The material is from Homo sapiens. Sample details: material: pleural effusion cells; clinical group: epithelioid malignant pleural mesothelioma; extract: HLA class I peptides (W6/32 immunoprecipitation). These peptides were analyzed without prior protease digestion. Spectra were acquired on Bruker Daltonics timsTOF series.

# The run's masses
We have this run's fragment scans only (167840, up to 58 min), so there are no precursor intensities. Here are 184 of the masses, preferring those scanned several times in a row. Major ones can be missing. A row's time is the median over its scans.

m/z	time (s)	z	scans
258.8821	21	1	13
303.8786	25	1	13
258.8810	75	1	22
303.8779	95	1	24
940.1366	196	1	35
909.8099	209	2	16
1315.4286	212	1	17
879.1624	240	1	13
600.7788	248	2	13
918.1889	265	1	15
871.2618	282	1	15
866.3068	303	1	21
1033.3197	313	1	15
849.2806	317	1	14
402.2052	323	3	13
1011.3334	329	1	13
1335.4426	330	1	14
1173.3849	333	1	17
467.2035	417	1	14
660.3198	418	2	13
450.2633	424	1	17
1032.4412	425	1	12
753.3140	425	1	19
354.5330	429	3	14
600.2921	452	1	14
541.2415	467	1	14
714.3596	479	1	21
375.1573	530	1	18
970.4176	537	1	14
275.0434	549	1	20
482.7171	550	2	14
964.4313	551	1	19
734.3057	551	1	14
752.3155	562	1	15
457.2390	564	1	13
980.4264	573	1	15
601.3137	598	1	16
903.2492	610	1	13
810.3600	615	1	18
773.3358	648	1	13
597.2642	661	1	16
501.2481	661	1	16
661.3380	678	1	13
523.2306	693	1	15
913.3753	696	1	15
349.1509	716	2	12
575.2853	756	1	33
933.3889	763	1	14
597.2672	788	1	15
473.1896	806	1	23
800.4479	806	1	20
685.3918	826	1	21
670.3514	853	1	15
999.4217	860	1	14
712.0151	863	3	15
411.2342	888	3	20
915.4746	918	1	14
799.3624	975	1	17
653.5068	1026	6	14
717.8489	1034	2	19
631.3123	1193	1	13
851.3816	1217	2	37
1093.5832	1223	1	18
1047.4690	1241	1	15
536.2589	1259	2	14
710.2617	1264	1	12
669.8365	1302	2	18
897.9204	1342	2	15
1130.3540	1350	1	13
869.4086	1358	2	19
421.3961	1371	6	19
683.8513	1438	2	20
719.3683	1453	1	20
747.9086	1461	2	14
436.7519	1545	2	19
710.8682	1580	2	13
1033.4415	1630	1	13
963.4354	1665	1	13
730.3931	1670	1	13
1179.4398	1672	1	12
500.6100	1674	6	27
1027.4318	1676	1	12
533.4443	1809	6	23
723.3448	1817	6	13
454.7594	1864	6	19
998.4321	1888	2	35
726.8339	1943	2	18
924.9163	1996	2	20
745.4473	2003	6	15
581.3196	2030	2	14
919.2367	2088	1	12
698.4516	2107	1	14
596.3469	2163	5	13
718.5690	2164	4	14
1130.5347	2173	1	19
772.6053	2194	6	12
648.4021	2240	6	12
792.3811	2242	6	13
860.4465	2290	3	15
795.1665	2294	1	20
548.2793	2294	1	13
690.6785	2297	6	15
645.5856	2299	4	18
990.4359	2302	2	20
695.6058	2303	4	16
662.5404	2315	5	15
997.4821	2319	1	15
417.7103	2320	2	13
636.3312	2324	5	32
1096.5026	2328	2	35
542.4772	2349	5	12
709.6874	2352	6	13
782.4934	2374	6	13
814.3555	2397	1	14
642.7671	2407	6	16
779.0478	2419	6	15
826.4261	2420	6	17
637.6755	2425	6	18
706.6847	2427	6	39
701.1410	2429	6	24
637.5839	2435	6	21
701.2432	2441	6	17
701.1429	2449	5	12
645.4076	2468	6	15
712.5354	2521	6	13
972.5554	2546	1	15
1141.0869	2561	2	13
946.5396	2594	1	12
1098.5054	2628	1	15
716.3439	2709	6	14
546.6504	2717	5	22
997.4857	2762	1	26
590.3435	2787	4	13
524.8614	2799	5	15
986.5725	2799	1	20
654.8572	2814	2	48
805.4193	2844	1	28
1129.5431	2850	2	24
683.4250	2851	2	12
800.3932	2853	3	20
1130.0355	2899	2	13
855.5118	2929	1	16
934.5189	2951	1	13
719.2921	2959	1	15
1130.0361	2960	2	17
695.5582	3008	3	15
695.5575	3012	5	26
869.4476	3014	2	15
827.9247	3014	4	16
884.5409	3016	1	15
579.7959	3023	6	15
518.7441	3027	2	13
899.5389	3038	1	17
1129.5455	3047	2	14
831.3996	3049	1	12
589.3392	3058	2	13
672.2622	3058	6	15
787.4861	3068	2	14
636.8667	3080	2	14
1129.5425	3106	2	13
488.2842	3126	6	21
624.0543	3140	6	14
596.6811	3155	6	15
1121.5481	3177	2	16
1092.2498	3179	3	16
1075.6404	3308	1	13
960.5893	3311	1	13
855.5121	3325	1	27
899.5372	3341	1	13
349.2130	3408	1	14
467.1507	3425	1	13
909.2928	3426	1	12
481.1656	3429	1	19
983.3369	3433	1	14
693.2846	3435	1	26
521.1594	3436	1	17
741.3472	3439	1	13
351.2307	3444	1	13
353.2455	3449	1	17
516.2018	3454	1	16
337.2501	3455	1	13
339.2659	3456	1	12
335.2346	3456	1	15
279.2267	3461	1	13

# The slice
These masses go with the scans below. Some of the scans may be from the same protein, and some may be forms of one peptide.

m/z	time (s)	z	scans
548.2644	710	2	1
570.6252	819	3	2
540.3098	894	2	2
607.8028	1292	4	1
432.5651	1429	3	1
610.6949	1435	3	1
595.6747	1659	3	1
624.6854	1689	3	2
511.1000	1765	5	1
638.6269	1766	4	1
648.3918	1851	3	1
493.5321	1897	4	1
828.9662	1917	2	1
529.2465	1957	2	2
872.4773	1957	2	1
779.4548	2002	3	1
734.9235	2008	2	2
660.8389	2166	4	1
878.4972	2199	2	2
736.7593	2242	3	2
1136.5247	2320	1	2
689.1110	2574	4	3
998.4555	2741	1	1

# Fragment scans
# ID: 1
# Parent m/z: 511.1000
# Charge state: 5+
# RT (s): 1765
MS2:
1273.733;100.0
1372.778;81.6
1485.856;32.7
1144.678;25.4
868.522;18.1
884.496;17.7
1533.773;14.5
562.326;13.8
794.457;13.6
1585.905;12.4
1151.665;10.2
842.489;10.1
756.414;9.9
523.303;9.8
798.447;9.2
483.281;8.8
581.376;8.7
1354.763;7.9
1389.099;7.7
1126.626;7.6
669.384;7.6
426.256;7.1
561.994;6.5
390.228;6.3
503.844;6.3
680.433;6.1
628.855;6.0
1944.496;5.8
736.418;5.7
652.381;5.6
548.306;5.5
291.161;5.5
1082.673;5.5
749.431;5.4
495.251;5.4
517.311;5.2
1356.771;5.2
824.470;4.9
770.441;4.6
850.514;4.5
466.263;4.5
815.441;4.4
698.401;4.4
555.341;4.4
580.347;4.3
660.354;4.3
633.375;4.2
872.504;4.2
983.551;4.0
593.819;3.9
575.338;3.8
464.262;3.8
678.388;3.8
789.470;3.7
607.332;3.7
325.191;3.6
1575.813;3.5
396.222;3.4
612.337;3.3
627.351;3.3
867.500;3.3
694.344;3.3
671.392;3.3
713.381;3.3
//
Peptide: KKVPQVSTPTLVEVSRNLGKVGSK
Reliability: 99%
Ion assignments:
291.161	y(3)
390.228	y(4)
426.256	b(8)-NH3 2+
483.281	b(9) 2+
523.303	y(10) 2+
561.994	y(16) 3+
575.338	y(6)
581.376	b(5)
628.855	y(12)-NH3 2+
671.392	y(7)-NH3
678.388	y(13)-NH3 2+
680.433	b(6)
749.431	b(7)-H2O
842.489	y(16) 2+
850.514	b(8)-H2O
868.522	b(8)
884.496	y(17)-NH3 2+
1126.626	y(11)-H2O
1144.678	y(11)
1273.733	y(12)
1354.763	y(13)-H2O
1372.778	y(13)
1485.856	y(14)

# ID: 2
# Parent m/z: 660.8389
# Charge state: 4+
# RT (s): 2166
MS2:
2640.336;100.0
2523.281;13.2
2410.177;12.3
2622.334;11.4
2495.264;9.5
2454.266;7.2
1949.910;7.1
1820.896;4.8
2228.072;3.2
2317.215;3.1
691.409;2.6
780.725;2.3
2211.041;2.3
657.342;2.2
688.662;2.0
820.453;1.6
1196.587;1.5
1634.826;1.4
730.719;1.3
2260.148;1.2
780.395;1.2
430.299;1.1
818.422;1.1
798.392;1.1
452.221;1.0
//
Peptide: DAHKSEVAHRFKDLGEENFKALV
Reliability: 99%
Ion assignments:
430.299	y(4)
452.221	b(4)
688.662	b(18) 3+
691.409	y(6)
820.453	y(7)
1196.587	b(21)-H2O 2+
1634.826	b(14)
1820.896	b(16)
1949.910	b(17)
2211.041	b(19)
2317.215	y(20)
2410.177	b(21)
2454.266	y(21)
2495.264	a(22)
2523.281	b(22)
2640.336	prec

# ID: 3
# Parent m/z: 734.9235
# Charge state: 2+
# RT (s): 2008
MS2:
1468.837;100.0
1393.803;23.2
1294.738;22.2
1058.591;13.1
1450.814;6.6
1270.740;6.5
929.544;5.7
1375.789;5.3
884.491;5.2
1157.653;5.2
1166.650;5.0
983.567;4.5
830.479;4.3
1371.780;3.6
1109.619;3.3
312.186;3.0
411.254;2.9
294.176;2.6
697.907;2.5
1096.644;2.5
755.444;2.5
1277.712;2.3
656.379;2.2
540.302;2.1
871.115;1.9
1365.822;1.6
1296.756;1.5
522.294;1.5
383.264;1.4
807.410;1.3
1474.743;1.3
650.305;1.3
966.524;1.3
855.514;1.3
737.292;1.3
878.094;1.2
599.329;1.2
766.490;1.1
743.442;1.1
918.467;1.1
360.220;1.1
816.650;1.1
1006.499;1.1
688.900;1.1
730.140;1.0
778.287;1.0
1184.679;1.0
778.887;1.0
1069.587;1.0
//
Peptide: PTLVEVSRNLGKVG
Reliability: 99%
Ion assignments:
294.176	b(3)-H2O
312.186	b(3)
360.220	y(4)
383.264	a(4)
411.254	b(4)
522.294	b(5)-H2O
540.302	b(5)
688.900	b(13)-NH3 2+
743.442	y(7)
830.479	y(8)
929.544	y(9)
1058.591	y(10)
1109.619	b(10)
1157.653	y(11)
1166.650	b(11)
1270.740	y(12)
1277.712	b(12)-NH3
1294.738	b(12)
1365.822	a(13)
1371.780	y(13)
1375.789	b(13)-H2O
1393.803	b(13)
1468.837	prec

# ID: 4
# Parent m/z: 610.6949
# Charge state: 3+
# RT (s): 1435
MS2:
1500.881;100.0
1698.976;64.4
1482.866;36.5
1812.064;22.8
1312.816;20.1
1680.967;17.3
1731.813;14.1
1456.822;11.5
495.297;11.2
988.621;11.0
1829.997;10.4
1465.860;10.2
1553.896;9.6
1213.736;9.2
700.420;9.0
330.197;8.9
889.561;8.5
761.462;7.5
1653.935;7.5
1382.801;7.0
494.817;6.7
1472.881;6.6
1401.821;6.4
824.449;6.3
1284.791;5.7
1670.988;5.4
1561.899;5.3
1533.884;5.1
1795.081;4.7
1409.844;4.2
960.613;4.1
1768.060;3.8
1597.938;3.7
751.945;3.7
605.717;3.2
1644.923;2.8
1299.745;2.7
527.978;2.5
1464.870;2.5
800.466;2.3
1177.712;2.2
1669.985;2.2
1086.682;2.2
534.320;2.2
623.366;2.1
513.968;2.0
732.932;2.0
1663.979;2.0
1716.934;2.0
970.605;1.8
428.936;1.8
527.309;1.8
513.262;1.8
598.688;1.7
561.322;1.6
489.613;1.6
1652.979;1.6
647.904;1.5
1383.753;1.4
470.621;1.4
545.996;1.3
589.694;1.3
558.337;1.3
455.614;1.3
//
Peptide: LVRYTKKVPQVSTPTL
Reliability: 99%
Ion assignments:
330.197	y(3)
494.817	b(8) 2+
513.262	int(PQVST)
647.904	b(11)-H2O 2+
700.420	b(12) 2+
761.462	b(6)
800.466	y(14)-H2O 2+
824.449	y(8)-H2O
889.561	b(7)
970.605	b(8)-H2O
988.621	b(8)
1213.736	b(10)
1284.791	a(11)
1312.816	b(11)
1382.801	b(12)-NH3
1472.881	a(13)
1482.866	b(13)-H2O
1500.881	b(13)
1597.938	b(14)
1670.988	a(15)
1680.967	b(15)-H2O
1698.976	b(15)

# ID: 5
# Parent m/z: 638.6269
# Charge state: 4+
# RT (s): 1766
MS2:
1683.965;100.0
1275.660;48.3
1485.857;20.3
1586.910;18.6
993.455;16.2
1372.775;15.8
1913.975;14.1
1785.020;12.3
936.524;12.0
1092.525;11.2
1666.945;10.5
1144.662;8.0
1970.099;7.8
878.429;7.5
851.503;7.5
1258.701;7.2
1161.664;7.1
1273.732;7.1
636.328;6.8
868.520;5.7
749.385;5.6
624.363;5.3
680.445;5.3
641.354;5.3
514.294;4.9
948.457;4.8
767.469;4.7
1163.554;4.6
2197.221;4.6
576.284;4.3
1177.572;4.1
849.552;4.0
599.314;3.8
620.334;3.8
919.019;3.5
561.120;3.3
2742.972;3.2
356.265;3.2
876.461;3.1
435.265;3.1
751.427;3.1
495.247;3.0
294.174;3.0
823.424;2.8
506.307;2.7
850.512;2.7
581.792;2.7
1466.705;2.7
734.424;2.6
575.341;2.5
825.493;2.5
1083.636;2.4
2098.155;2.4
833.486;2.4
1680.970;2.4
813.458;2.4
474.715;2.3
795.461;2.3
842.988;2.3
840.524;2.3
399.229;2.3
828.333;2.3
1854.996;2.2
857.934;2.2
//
Same neutral mass as scan 1, at another charge and at about the same time. Shared peaks include scan 1's b(6), b(8), y(6), y(11), y(12), y(13) and y(14).
Peptide: KKVPQVSTPTLVEVSRNLGKVGSK
Reliability: 90%
Ion assignments:
356.265	b(3)
514.294	y(10)-H2O 2+
575.341	y(6)
680.445	b(6)
734.424	y(14)-H2O 2+
767.469	b(7)
833.486	y(16)-H2O 2+
840.524	a(8)
850.512	b(8)-H2O
851.503	b(8)-NH3
868.520	b(8)
936.524	y(18) 2+
1144.662	y(11)
1161.664	b(11)-H2O
1273.732	y(12)
1372.775	y(13)
1485.857	y(14)
1586.910	y(15)
1666.945	y(16)-NH3
1683.965	y(16)
1785.020	y(17)
1854.996	y(18)-NH3

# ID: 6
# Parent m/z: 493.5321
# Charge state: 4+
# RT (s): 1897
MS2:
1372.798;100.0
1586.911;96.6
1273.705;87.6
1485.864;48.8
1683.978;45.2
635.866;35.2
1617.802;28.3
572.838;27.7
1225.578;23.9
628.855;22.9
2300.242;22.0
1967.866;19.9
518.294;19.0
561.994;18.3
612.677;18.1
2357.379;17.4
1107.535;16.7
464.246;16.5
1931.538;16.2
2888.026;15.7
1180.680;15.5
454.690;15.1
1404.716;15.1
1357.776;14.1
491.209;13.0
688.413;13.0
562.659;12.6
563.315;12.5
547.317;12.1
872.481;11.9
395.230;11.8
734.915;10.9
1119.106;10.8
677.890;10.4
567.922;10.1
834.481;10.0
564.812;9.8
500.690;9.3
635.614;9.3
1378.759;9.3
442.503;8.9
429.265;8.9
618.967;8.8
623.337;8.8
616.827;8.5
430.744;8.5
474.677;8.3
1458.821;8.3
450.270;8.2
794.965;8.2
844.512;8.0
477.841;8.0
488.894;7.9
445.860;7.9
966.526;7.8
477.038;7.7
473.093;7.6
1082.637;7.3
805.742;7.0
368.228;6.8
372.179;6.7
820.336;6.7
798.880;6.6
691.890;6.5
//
Against scan 1, this peptide measures about 580.36 Da lighter. Recurring here: that scan's y(12), y(13), y(14) and y(16) 3+.
Peptide: VSTPTLVEVSRNLGKVGSK
Reliability: 90%
Ion assignments:
561.994	y(16) 3+
572.838	y(11) 2+
628.855	y(12)-NH3 2+
677.890	y(13)-H2O 2+
688.413	y(7)
734.915	y(14)-NH3 2+
1273.705	y(12)
1372.798	y(13)
1378.759	b(13)-H2O
1485.864	y(14)
1586.911	y(15)
1683.978	y(16)

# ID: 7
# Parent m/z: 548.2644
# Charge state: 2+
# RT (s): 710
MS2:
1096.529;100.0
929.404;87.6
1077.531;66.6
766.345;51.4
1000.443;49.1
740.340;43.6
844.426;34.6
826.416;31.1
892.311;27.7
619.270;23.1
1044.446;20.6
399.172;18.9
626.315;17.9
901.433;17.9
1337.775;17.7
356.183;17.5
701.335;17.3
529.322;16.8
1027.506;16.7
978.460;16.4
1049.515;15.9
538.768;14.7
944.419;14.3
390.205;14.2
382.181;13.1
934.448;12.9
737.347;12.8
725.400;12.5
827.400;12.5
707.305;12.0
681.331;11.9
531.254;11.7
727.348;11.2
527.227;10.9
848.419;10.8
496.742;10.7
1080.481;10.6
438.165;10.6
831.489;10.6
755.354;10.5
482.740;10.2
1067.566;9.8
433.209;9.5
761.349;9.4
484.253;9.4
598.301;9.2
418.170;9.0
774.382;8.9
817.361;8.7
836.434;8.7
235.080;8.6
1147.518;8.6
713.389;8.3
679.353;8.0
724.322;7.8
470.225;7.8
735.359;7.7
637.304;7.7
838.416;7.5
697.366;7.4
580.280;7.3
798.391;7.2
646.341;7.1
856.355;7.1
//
Peptide: NHFQVNHTV
Reliability: 99%
Ion assignments:
235.080	b(2)-NH3
356.183	y(3)
399.172	b(3)
470.225	y(4)
482.740	y(8)-NH3 2+
527.227	b(4)
598.301	a(5)
626.315	b(5)
679.353	y(6)-H2O
697.366	y(6)
740.340	b(6)
826.416	y(7)-H2O
827.400	y(7)-NH3
844.426	y(7)
978.460	b(8)

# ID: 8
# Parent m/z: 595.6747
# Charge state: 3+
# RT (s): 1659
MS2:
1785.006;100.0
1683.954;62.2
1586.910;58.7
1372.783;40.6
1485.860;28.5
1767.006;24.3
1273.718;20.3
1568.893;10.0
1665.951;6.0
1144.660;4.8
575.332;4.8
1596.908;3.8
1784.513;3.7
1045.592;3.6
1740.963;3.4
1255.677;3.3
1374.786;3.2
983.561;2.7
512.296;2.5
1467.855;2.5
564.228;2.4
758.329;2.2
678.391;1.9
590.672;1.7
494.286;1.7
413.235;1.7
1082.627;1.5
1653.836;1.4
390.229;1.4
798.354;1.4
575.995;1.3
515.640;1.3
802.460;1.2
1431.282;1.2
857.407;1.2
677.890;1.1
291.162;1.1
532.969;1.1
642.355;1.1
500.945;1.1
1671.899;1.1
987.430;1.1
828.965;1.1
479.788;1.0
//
Relative to scan 6, the neutral mass is about 186.10 Da lighter. Shared peaks include that scan's y(12), y(13), y(14), y(15) and y(16). Shifted by that mass, divided by the ion's charge: scan 6's y(11) 2+ to 479.788 (y(9) 2+ here).
Peptide: TPTLVEVSRNLGKVGSK
Reliability: 99%
Ion assignments:
291.162	y(3)
390.229	y(4)
413.235	b(4)
479.788	y(9) 2+
494.286	b(5)-H2O
512.296	b(5)
575.332	y(6)
677.890	y(13)-H2O 2+
678.391	y(13)-NH3 2+
802.460	y(8)
983.561	b(9)
1045.592	y(10)
1144.660	y(11)
1255.677	y(12)-H2O
1273.718	y(12)
1372.783	y(13)
1467.855	y(14)-H2O
1485.860	y(14)
1568.893	y(15)-H2O
1586.910	y(15)
1665.951	y(16)-H2O
1683.954	y(16)
1785.006	prec

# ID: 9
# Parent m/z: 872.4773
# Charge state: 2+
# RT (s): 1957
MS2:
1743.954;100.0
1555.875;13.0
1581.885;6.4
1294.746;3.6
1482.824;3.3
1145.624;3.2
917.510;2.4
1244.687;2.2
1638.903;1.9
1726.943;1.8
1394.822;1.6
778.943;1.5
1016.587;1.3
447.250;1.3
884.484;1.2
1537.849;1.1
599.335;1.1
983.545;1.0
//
Peptide: STPTLVEVSRNLGKVGS
Reliability: 99%
Ion assignments:
447.250	y(5)
599.335	b(6)
917.510	y(9)
1016.587	y(10)
1145.624	y(11)
1244.687	y(12)
1482.824	b(14)
1537.849	y(15)-H2O
1555.875	y(15)
1581.885	b(15)
1638.903	b(16)
1743.954	prec

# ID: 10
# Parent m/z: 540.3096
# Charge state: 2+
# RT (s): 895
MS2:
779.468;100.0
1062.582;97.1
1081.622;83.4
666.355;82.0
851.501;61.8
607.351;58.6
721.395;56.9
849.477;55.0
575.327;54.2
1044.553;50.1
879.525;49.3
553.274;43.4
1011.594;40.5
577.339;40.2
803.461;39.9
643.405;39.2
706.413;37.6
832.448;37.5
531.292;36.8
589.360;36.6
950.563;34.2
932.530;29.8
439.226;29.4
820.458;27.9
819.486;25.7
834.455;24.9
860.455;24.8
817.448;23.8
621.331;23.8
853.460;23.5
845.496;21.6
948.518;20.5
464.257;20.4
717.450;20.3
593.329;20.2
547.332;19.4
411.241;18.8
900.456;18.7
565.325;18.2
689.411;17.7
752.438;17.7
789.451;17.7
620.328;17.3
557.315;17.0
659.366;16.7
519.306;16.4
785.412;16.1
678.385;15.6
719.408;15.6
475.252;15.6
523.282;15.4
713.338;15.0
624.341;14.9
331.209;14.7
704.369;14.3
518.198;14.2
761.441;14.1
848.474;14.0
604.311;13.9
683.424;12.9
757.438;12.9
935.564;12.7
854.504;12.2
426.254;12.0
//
Peptide: EVVKHLNQI
Reliability: 99%
Ion assignments:
426.254	y(7) 2+
575.327	b(5)-H2O
593.329	b(5)
624.341	y(5)
706.413	b(6)
752.438	y(6)
820.458	b(7)
851.501	y(7)
948.518	b(8)
950.563	y(8)

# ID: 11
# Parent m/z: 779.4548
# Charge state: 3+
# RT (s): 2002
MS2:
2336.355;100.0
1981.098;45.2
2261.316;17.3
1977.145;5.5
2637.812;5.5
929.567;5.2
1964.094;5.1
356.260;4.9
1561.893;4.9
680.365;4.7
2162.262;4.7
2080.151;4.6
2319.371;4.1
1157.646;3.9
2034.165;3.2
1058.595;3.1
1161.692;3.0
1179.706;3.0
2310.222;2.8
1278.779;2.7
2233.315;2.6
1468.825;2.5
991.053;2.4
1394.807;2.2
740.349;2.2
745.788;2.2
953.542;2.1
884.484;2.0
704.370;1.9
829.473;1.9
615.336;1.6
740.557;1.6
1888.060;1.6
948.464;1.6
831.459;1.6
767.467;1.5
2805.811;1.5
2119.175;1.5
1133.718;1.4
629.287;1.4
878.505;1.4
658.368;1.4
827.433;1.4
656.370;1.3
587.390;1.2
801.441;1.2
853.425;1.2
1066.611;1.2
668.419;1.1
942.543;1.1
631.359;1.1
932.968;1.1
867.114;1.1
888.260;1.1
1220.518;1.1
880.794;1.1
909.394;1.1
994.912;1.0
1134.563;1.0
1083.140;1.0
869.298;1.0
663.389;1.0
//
Relative to scan 1, this peptide measures about 215.12 Da lighter. Moved by the same mass: scan 1's y(11) to 929.567 (y(9) here), y(12) to 1058.595 (y(10) here), y(13) to 1157.646 (y(11) here).
Peptide: KKVPQVSTPTLVEVSRNLGKVG
Reliability: 99%
Ion assignments:
356.260	b(3)
631.359	b(12)-NH3 2+
767.467	b(7)
878.505	y(17) 2+
929.567	y(9)
942.543	y(18) 2+
991.053	y(19) 2+
1058.595	y(10)
1066.611	b(10)
1157.646	y(11)
1161.692	b(11)-H2O
1179.706	b(11)
1278.779	b(12)
1468.825	y(14)
1964.094	y(19)-NH3
1977.145	b(18)
1981.098	y(19)
2034.165	b(19)
2080.151	y(20)
2162.262	b(20)
2233.315	a(21)
2261.316	b(21)
2336.355	prec

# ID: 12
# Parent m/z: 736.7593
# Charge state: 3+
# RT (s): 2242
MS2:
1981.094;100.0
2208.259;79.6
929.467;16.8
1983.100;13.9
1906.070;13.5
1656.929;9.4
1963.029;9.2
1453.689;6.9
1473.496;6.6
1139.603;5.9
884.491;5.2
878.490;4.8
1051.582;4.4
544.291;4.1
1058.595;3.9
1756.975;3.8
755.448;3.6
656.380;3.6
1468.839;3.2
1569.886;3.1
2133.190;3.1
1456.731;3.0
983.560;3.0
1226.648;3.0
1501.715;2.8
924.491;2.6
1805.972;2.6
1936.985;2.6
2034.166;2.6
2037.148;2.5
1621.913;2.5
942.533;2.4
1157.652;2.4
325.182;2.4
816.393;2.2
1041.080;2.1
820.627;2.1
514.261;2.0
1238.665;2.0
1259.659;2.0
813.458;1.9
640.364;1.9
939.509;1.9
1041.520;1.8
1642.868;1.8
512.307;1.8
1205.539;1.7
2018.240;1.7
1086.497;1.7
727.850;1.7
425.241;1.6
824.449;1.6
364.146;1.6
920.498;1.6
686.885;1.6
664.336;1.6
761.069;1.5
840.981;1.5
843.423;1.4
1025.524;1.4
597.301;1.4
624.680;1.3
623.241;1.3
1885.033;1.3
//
Relative to scan 11, this peptide measures about 128.09 Da lighter. Shared peaks include scan 11's y(10), y(11), y(14), y(17) 2+, y(18) 2+ and y(19). Shifted by that mass: that scan's b(19) to 1906.070 (b(18) here), b(20) to 2034.166 (b(19) here), b(21) to 2133.190 (b(20) here).
Peptide: KVPQVSTPTLVEVSRNLGKVG
Reliability: 99%
Ion assignments:
325.182	int(VPQ)
640.364	b(12) 2+
813.458	y(8)-NH3
878.490	y(17) 2+
920.498	b(9)-H2O
942.533	y(18) 2+
1051.582	b(10)
1058.595	y(10)
1157.652	y(11)
1468.839	y(14)
1569.886	y(15)
1621.913	b(15)
1656.929	y(16)
1906.070	b(18)
1981.094	y(19)
2034.166	b(19)
2133.190	b(20)
2208.259	prec
Probable co-eluting peptide: RETNLDSLPLVDT, charge 2, m/z 736.88; its peaks: y(5) 544.291, b(8) 929.467, b(10) 1139.603, b(11) 1238.665

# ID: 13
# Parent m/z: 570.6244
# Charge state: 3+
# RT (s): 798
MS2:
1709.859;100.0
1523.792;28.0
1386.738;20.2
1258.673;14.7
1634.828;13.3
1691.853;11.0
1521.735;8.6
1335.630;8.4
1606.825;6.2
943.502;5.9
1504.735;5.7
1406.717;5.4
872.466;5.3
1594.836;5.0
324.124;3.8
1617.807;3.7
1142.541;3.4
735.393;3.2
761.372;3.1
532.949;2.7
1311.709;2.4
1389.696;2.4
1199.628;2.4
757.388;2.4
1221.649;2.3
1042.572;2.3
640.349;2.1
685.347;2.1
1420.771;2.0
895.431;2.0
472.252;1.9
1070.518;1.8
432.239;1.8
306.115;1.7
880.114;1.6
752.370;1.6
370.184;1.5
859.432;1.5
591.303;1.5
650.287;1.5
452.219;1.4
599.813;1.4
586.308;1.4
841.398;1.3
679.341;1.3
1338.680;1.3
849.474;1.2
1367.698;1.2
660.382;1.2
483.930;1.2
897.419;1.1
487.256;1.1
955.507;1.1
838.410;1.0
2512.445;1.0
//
Compared with scan 2, the neutral mass is about 930.48 Da lighter. The peaks in common include scan 2's b(4) and b(14). Moved by the same mass: scan 2's y(20) to 1386.738 (y(12) here), y(21) to 1523.792 (y(13) here).
Peptide: DAHKSEVAHRFKDLG
Reliability: 99%
Ion assignments:
306.115	b(3)-H2O
324.124	b(3)
432.239	y(4)
452.219	b(4)
472.252	y(8) 2+
586.308	y(10) 2+
650.287	b(6)-H2O
685.347	y(12)-NH3 2+
735.393	y(6)
752.370	b(13)-H2O 2+
761.372	b(13) 2+
838.410	b(8)
872.466	y(7)
943.502	y(8)
1042.572	y(9)
1386.738	y(12)
1389.696	b(12)-NH3
1406.717	b(12)
1504.735	b(13)-NH3
1521.735	b(13)
1523.792	y(13)
1594.836	y(14)
1606.825	a(14)
1617.807	b(14)-NH3
1634.828	b(14)
1709.859	prec

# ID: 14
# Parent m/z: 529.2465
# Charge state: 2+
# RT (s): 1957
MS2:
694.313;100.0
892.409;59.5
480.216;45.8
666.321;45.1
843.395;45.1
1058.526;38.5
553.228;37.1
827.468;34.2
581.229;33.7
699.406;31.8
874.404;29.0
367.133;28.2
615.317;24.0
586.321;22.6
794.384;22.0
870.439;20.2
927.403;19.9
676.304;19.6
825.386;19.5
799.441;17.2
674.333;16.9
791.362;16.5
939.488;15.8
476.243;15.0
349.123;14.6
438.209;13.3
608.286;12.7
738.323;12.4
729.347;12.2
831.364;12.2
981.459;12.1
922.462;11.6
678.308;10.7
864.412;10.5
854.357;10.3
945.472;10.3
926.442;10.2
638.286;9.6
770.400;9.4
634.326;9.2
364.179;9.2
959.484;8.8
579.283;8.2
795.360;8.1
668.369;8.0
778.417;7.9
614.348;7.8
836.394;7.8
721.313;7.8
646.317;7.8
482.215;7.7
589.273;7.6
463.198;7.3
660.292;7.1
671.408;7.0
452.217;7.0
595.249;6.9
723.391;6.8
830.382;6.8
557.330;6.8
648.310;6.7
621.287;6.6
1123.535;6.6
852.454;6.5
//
Peptide: DVNDHLPTF
Reliability: 99%
Ion assignments:
364.179	y(3)
367.133	int(NDH)
480.216	int(NDHL)
553.228	a(5)
581.229	b(5)
666.321	a(6)
676.304	b(6)-H2O
694.313	b(6)
729.347	y(6)
791.362	b(7)
825.386	y(7)-H2O
843.395	y(7)
864.412	a(8)
874.404	b(8)-H2O
892.409	b(8)

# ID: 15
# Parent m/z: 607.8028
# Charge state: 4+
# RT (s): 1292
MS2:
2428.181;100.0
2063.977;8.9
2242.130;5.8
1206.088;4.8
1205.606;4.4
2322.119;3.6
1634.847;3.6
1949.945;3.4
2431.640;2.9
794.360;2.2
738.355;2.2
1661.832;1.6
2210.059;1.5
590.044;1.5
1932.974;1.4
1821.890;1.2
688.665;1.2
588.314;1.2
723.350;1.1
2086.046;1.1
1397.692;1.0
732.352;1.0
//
Relative to scan 2, the neutral mass is about 212.14 Da lighter. Shared peaks include scan 2's b(14), b(17) and b(18) 3+. Moved by the same mass: scan 2's y(21) to 2242.130 (y(19) here).
Peptide: DAHKSEVAHRFKDLGEENFKA
Reliability: 90%
Ion assignments:
688.665	b(18) 3+
794.360	y(7)
1634.847	b(14)
1661.832	y(14)
1949.945	b(17)
2063.977	b(18)
2242.130	y(19)
2322.119	b(20)-NH3
2428.181	prec

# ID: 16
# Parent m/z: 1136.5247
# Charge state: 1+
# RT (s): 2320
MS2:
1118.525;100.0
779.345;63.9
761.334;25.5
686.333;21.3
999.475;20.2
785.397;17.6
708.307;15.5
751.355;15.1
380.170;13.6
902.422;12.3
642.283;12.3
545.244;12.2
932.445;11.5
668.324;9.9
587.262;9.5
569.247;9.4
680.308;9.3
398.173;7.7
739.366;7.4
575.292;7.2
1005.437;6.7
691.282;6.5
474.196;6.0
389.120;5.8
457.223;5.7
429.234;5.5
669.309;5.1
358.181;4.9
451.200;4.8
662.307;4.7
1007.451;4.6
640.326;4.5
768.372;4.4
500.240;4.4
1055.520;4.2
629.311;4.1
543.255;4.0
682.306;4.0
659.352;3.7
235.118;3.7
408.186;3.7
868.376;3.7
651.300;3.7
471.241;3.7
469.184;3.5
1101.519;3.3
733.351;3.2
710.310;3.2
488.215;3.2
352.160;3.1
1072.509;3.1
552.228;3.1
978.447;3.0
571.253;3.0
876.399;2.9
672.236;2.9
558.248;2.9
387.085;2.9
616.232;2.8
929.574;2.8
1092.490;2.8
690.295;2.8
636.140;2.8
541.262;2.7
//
Peptide: HPYFYAPEL
Reliability: 99%
Ion assignments:
235.118	b(2)
398.173	b(3)
408.186	int(PYF)
429.234	y(4)
474.196	int(YFY)
545.244	b(4)
571.253	int(PYFY)
642.283	int(PYFYA)
680.308	a(5)
690.295	b(5)-H2O
708.307	b(5)
739.366	y(6)
751.355	a(6)
761.334	b(6)-H2O
779.345	b(6)
876.399	b(7)
902.422	y(7)
999.475	y(8)
1005.437	b(8)
1118.525	prec-H2O

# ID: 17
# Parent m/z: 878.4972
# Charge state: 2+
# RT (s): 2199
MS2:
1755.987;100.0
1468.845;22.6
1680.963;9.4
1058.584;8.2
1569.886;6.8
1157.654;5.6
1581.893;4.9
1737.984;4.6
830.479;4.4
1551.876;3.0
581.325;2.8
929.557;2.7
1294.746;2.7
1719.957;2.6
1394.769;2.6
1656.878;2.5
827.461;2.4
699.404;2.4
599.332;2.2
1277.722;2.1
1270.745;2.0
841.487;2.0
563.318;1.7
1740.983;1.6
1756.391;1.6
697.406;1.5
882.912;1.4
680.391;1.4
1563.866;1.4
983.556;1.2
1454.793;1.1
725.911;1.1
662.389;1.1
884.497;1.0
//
Against scan 6, the neutral mass is about 215.12 Da lighter. Moved by the same mass: that scan's y(12) to 1058.584 (y(10) here), y(13) to 1157.654 (y(11) here), y(14) to 1270.745 (y(12) here), y(16) to 1468.845 (y(14) here).
Peptide: VSTPTLVEVSRNLGKVG
Reliability: 99%
Ion assignments:
581.325	b(6)-H2O
599.332	b(6)
680.391	b(7)-H2O
725.911	y(14)-H2O 2+
827.461	b(8)
830.479	y(8)
929.557	y(9)
1058.584	y(10)
1157.654	y(11)
1270.745	y(12)
1468.845	y(14)
1551.876	y(15)-H2O
1563.866	b(15)-H2O
1569.886	y(15)
1581.893	b(15)
1680.963	b(16)
1755.987	prec

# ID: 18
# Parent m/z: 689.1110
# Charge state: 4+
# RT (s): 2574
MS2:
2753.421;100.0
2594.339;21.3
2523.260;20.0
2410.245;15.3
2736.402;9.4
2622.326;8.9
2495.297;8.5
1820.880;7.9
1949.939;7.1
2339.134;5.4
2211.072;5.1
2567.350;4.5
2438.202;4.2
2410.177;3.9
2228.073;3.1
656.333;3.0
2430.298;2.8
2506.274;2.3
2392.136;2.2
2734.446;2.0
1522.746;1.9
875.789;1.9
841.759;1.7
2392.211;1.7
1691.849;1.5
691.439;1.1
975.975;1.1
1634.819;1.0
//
Against scan 2, the neutral mass is about 113.09 Da heavier. Shared peaks include that scan's b(14), b(16), b(17), b(21) and b(22). Shifted by that mass: that scan's y(20) to 2430.298 (y(21) here), y(21) to 2567.350 (y(22) here).
Peptide: DAHKSEVAHRFKDLGEENFKALVL
Reliability: 90%
Ion assignments:
841.759	b(22) 3+
1634.819	b(14)
1691.849	b(15)
1820.880	b(16)
1949.939	b(17)
2339.134	b(20)
2410.177	b(21)
2430.298	y(21)
2523.260	b(22)
2567.350	y(22)
2594.339	a(23)
2622.326	b(23)
2753.421	prec

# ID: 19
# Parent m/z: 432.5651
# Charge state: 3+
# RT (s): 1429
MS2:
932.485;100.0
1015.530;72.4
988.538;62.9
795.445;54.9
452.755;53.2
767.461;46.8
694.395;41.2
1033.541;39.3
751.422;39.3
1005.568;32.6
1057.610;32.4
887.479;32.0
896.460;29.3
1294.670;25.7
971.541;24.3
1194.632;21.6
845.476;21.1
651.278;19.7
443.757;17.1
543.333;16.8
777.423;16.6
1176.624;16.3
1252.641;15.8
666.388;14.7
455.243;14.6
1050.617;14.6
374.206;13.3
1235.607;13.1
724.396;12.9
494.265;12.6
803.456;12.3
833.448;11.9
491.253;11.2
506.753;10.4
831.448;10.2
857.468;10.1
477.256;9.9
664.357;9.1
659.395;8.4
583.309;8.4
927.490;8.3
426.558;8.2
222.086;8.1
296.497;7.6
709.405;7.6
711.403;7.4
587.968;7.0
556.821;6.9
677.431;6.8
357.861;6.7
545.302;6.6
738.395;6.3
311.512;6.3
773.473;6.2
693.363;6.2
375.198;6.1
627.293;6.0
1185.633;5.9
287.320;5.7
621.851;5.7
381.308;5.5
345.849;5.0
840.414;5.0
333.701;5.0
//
Peptide: THSLSRLHTML
Reliability: 98%
Ion assignments:
426.558	prec-H2O 3+
477.256	y(8)-NH3 2+
664.357	b(6)-H2O
777.423	b(7)-H2O
795.445	b(7)
840.414	y(7)-NH3
857.468	y(7)
932.485	b(8)
1015.530	b(9)-H2O
1033.541	b(9)
1057.610	y(9)
1176.624	y(10)-H2O
1194.632	y(10)

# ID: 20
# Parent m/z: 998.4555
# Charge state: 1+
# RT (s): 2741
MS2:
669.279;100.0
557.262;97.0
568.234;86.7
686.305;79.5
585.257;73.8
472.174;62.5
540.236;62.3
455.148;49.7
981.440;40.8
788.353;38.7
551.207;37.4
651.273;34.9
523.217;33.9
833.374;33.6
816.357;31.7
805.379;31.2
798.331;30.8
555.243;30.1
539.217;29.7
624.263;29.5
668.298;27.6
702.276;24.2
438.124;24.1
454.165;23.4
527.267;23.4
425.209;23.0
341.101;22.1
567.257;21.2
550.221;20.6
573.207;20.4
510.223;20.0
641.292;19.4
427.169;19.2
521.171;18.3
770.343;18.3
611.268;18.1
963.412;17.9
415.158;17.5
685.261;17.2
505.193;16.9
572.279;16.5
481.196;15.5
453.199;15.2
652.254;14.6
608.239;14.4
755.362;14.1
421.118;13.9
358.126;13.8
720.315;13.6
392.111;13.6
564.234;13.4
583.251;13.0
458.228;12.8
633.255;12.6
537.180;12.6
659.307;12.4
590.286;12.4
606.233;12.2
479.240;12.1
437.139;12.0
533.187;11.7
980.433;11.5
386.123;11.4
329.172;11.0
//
Peptide: NENGGITFF
Reliability: 99%
Ion assignments:
358.126	b(3)
415.158	b(4)
454.165	b(5)-H2O
455.148	b(5)-NH3
472.174	b(5)
557.262	a(6)
567.257	b(6)-H2O
568.234	b(6)-NH3
585.257	b(6)
668.298	b(7)-H2O
669.279	b(7)-NH3
686.305	b(7)
755.362	y(7)
805.379	a(8)
816.357	b(8)-NH3
833.374	b(8)
980.433	prec-H2O
981.440	prec-NH3

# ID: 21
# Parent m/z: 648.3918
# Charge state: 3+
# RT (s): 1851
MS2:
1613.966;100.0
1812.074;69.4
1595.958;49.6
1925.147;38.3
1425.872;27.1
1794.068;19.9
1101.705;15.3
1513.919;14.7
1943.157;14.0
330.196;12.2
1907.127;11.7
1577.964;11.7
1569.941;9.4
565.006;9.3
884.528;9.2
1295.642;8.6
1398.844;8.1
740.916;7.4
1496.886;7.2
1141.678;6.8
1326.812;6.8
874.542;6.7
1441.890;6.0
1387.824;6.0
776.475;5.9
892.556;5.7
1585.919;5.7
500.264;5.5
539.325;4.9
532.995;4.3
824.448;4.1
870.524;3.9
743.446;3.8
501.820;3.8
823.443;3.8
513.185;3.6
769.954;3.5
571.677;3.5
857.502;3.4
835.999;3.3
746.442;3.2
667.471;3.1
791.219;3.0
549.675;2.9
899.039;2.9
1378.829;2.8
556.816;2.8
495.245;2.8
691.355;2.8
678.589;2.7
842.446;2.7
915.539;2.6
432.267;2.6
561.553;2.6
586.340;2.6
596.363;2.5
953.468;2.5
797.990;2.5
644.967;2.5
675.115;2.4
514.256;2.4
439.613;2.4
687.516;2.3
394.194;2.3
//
Relative to scan 4, the neutral mass is about 113.09 Da heavier. Recurring here: scan 4's y(3). Moved by the same mass: that scan's b(6) to 874.542 (b(7) here), b(8) to 1101.705 (b(9) here), b(10) to 1326.812 (b(11) here), b(13) to 1613.966 (b(14) here), b(15) to 1812.074 (b(16) here).
Peptide: LLVRYTKKVPQVSTPTL
Reliability: 99%
Ion assignments:
330.196	y(3)
500.264	y(5)-H2O
501.820	b(8) 2+
746.442	b(6)
824.448	y(8)-H2O
842.446	y(8)
857.502	b(7)-NH3
874.542	b(7)
915.539	y(16) 2+
1101.705	b(9)
1326.812	b(11)
1425.872	b(12)
1595.958	b(14)-H2O
1613.966	b(14)
1794.068	b(16)-H2O
1812.074	b(16)
1943.157	prec

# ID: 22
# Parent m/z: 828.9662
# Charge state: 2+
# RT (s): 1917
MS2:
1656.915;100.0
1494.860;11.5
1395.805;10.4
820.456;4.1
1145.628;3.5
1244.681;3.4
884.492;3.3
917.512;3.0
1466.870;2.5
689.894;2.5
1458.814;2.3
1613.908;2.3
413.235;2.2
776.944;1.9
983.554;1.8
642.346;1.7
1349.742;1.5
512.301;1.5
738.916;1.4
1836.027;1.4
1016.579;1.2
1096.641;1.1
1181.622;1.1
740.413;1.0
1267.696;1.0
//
Relative to scan 9, this peptide measures about 87.02 Da lighter. Shared peaks include that scan's y(9), y(10), y(11) and y(12). Shifted by that mass: scan 9's b(6) to 512.301 (b(5) here), b(14) to 1395.805 (b(13) here), b(15) to 1494.860 (b(14) here).
Peptide: TPTLVEVSRNLGKVGS
Reliability: 99%
Ion assignments:
413.235	b(4)
512.301	b(5)
689.894	b(13)-NH3 2+
738.916	b(14)-H2O 2+
740.413	b(7)
820.456	prec-NH3 2+
917.512	y(9)
983.554	b(9)
1016.579	y(10)
1145.628	y(11)
1244.681	y(12)
1267.696	b(12)
1395.805	b(13)
1458.814	y(14)
1466.870	a(14)
1494.860	b(14)
1656.915	prec

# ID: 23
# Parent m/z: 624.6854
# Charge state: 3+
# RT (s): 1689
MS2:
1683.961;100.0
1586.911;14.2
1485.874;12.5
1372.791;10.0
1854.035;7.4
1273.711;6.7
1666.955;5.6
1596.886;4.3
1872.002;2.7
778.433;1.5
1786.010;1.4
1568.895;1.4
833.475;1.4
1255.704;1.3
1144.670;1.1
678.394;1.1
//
Relative to scan 8, the neutral mass is about 87.03 Da heavier. Recurring here: that scan's y(11), y(12), y(13), y(14), y(15) and y(16).
Peptide: STPTLVEVSRNLGKVGSK
Reliability: 90%
Ion assignments:
833.475	y(16)-H2O 2+
1144.670	y(11)
1255.704	y(12)-H2O
1273.711	y(12)
1372.791	y(13)
1485.874	y(14)
1568.895	y(15)-H2O
1586.911	y(15)
1683.961	y(16)

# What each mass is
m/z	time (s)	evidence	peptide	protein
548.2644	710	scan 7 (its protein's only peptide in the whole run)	NHFQVNHTV	TOMM40 (rests on one peptide)
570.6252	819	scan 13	DAHKSEVAHRFKDLG	ALB
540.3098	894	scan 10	EVVKHLNQI	RBL2
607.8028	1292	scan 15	DAHKSEVAHRFKDLGEENFKA	ALB
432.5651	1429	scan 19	THSLSRLHTML	RBL2
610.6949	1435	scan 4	LVRYTKKVPQVSTPTL	ALB
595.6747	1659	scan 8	TPTLVEVSRNLGKVGSK	ALB
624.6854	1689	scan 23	STPTLVEVSRNLGKVGSK	ALB
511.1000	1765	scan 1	KKVPQVSTPTLVEVSRNLGKVGSK	ALB
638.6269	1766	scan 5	KKVPQVSTPTLVEVSRNLGKVGSK	ALB
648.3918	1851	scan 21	LLVRYTKKVPQVSTPTL	ALB
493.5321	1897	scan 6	VSTPTLVEVSRNLGKVGSK	ALB
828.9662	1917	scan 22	TPTLVEVSRNLGKVGS	ALB
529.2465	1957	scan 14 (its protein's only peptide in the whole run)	DVNDHLPTF	DSC2 (rests on one peptide)
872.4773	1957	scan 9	STPTLVEVSRNLGKVGS	ALB
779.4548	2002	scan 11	KKVPQVSTPTLVEVSRNLGKVG	ALB
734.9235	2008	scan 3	PTLVEVSRNLGKVG	ALB
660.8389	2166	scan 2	DAHKSEVAHRFKDLGEENFKALV	ALB
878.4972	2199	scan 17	VSTPTLVEVSRNLGKVG	ALB
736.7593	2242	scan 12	KVPQVSTPTLVEVSRNLGKVG	ALB
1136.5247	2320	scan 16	HPYFYAPEL	ALB
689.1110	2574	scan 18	DAHKSEVAHRFKDLGEENFKALVL	ALB
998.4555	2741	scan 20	NENGGITFF	RBL2

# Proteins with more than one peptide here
- Scans 1, 2, 3, 4, 5, 6, 8, 9, 11, 12, 13, 15, 16, 17, 18, 21, 22 and 23: 17 peptides of Albumin (ALB, P02768). These scans cover residues 25-48, 170-178 and 431-460 of its 609 residues.
- Scans 10, 19 and 20: 3 peptides of Retinoblastoma-like protein 2 (RBL2, Q08999). These scans cover residues 423-433, 581-589 and 752-760 of its 1139 residues.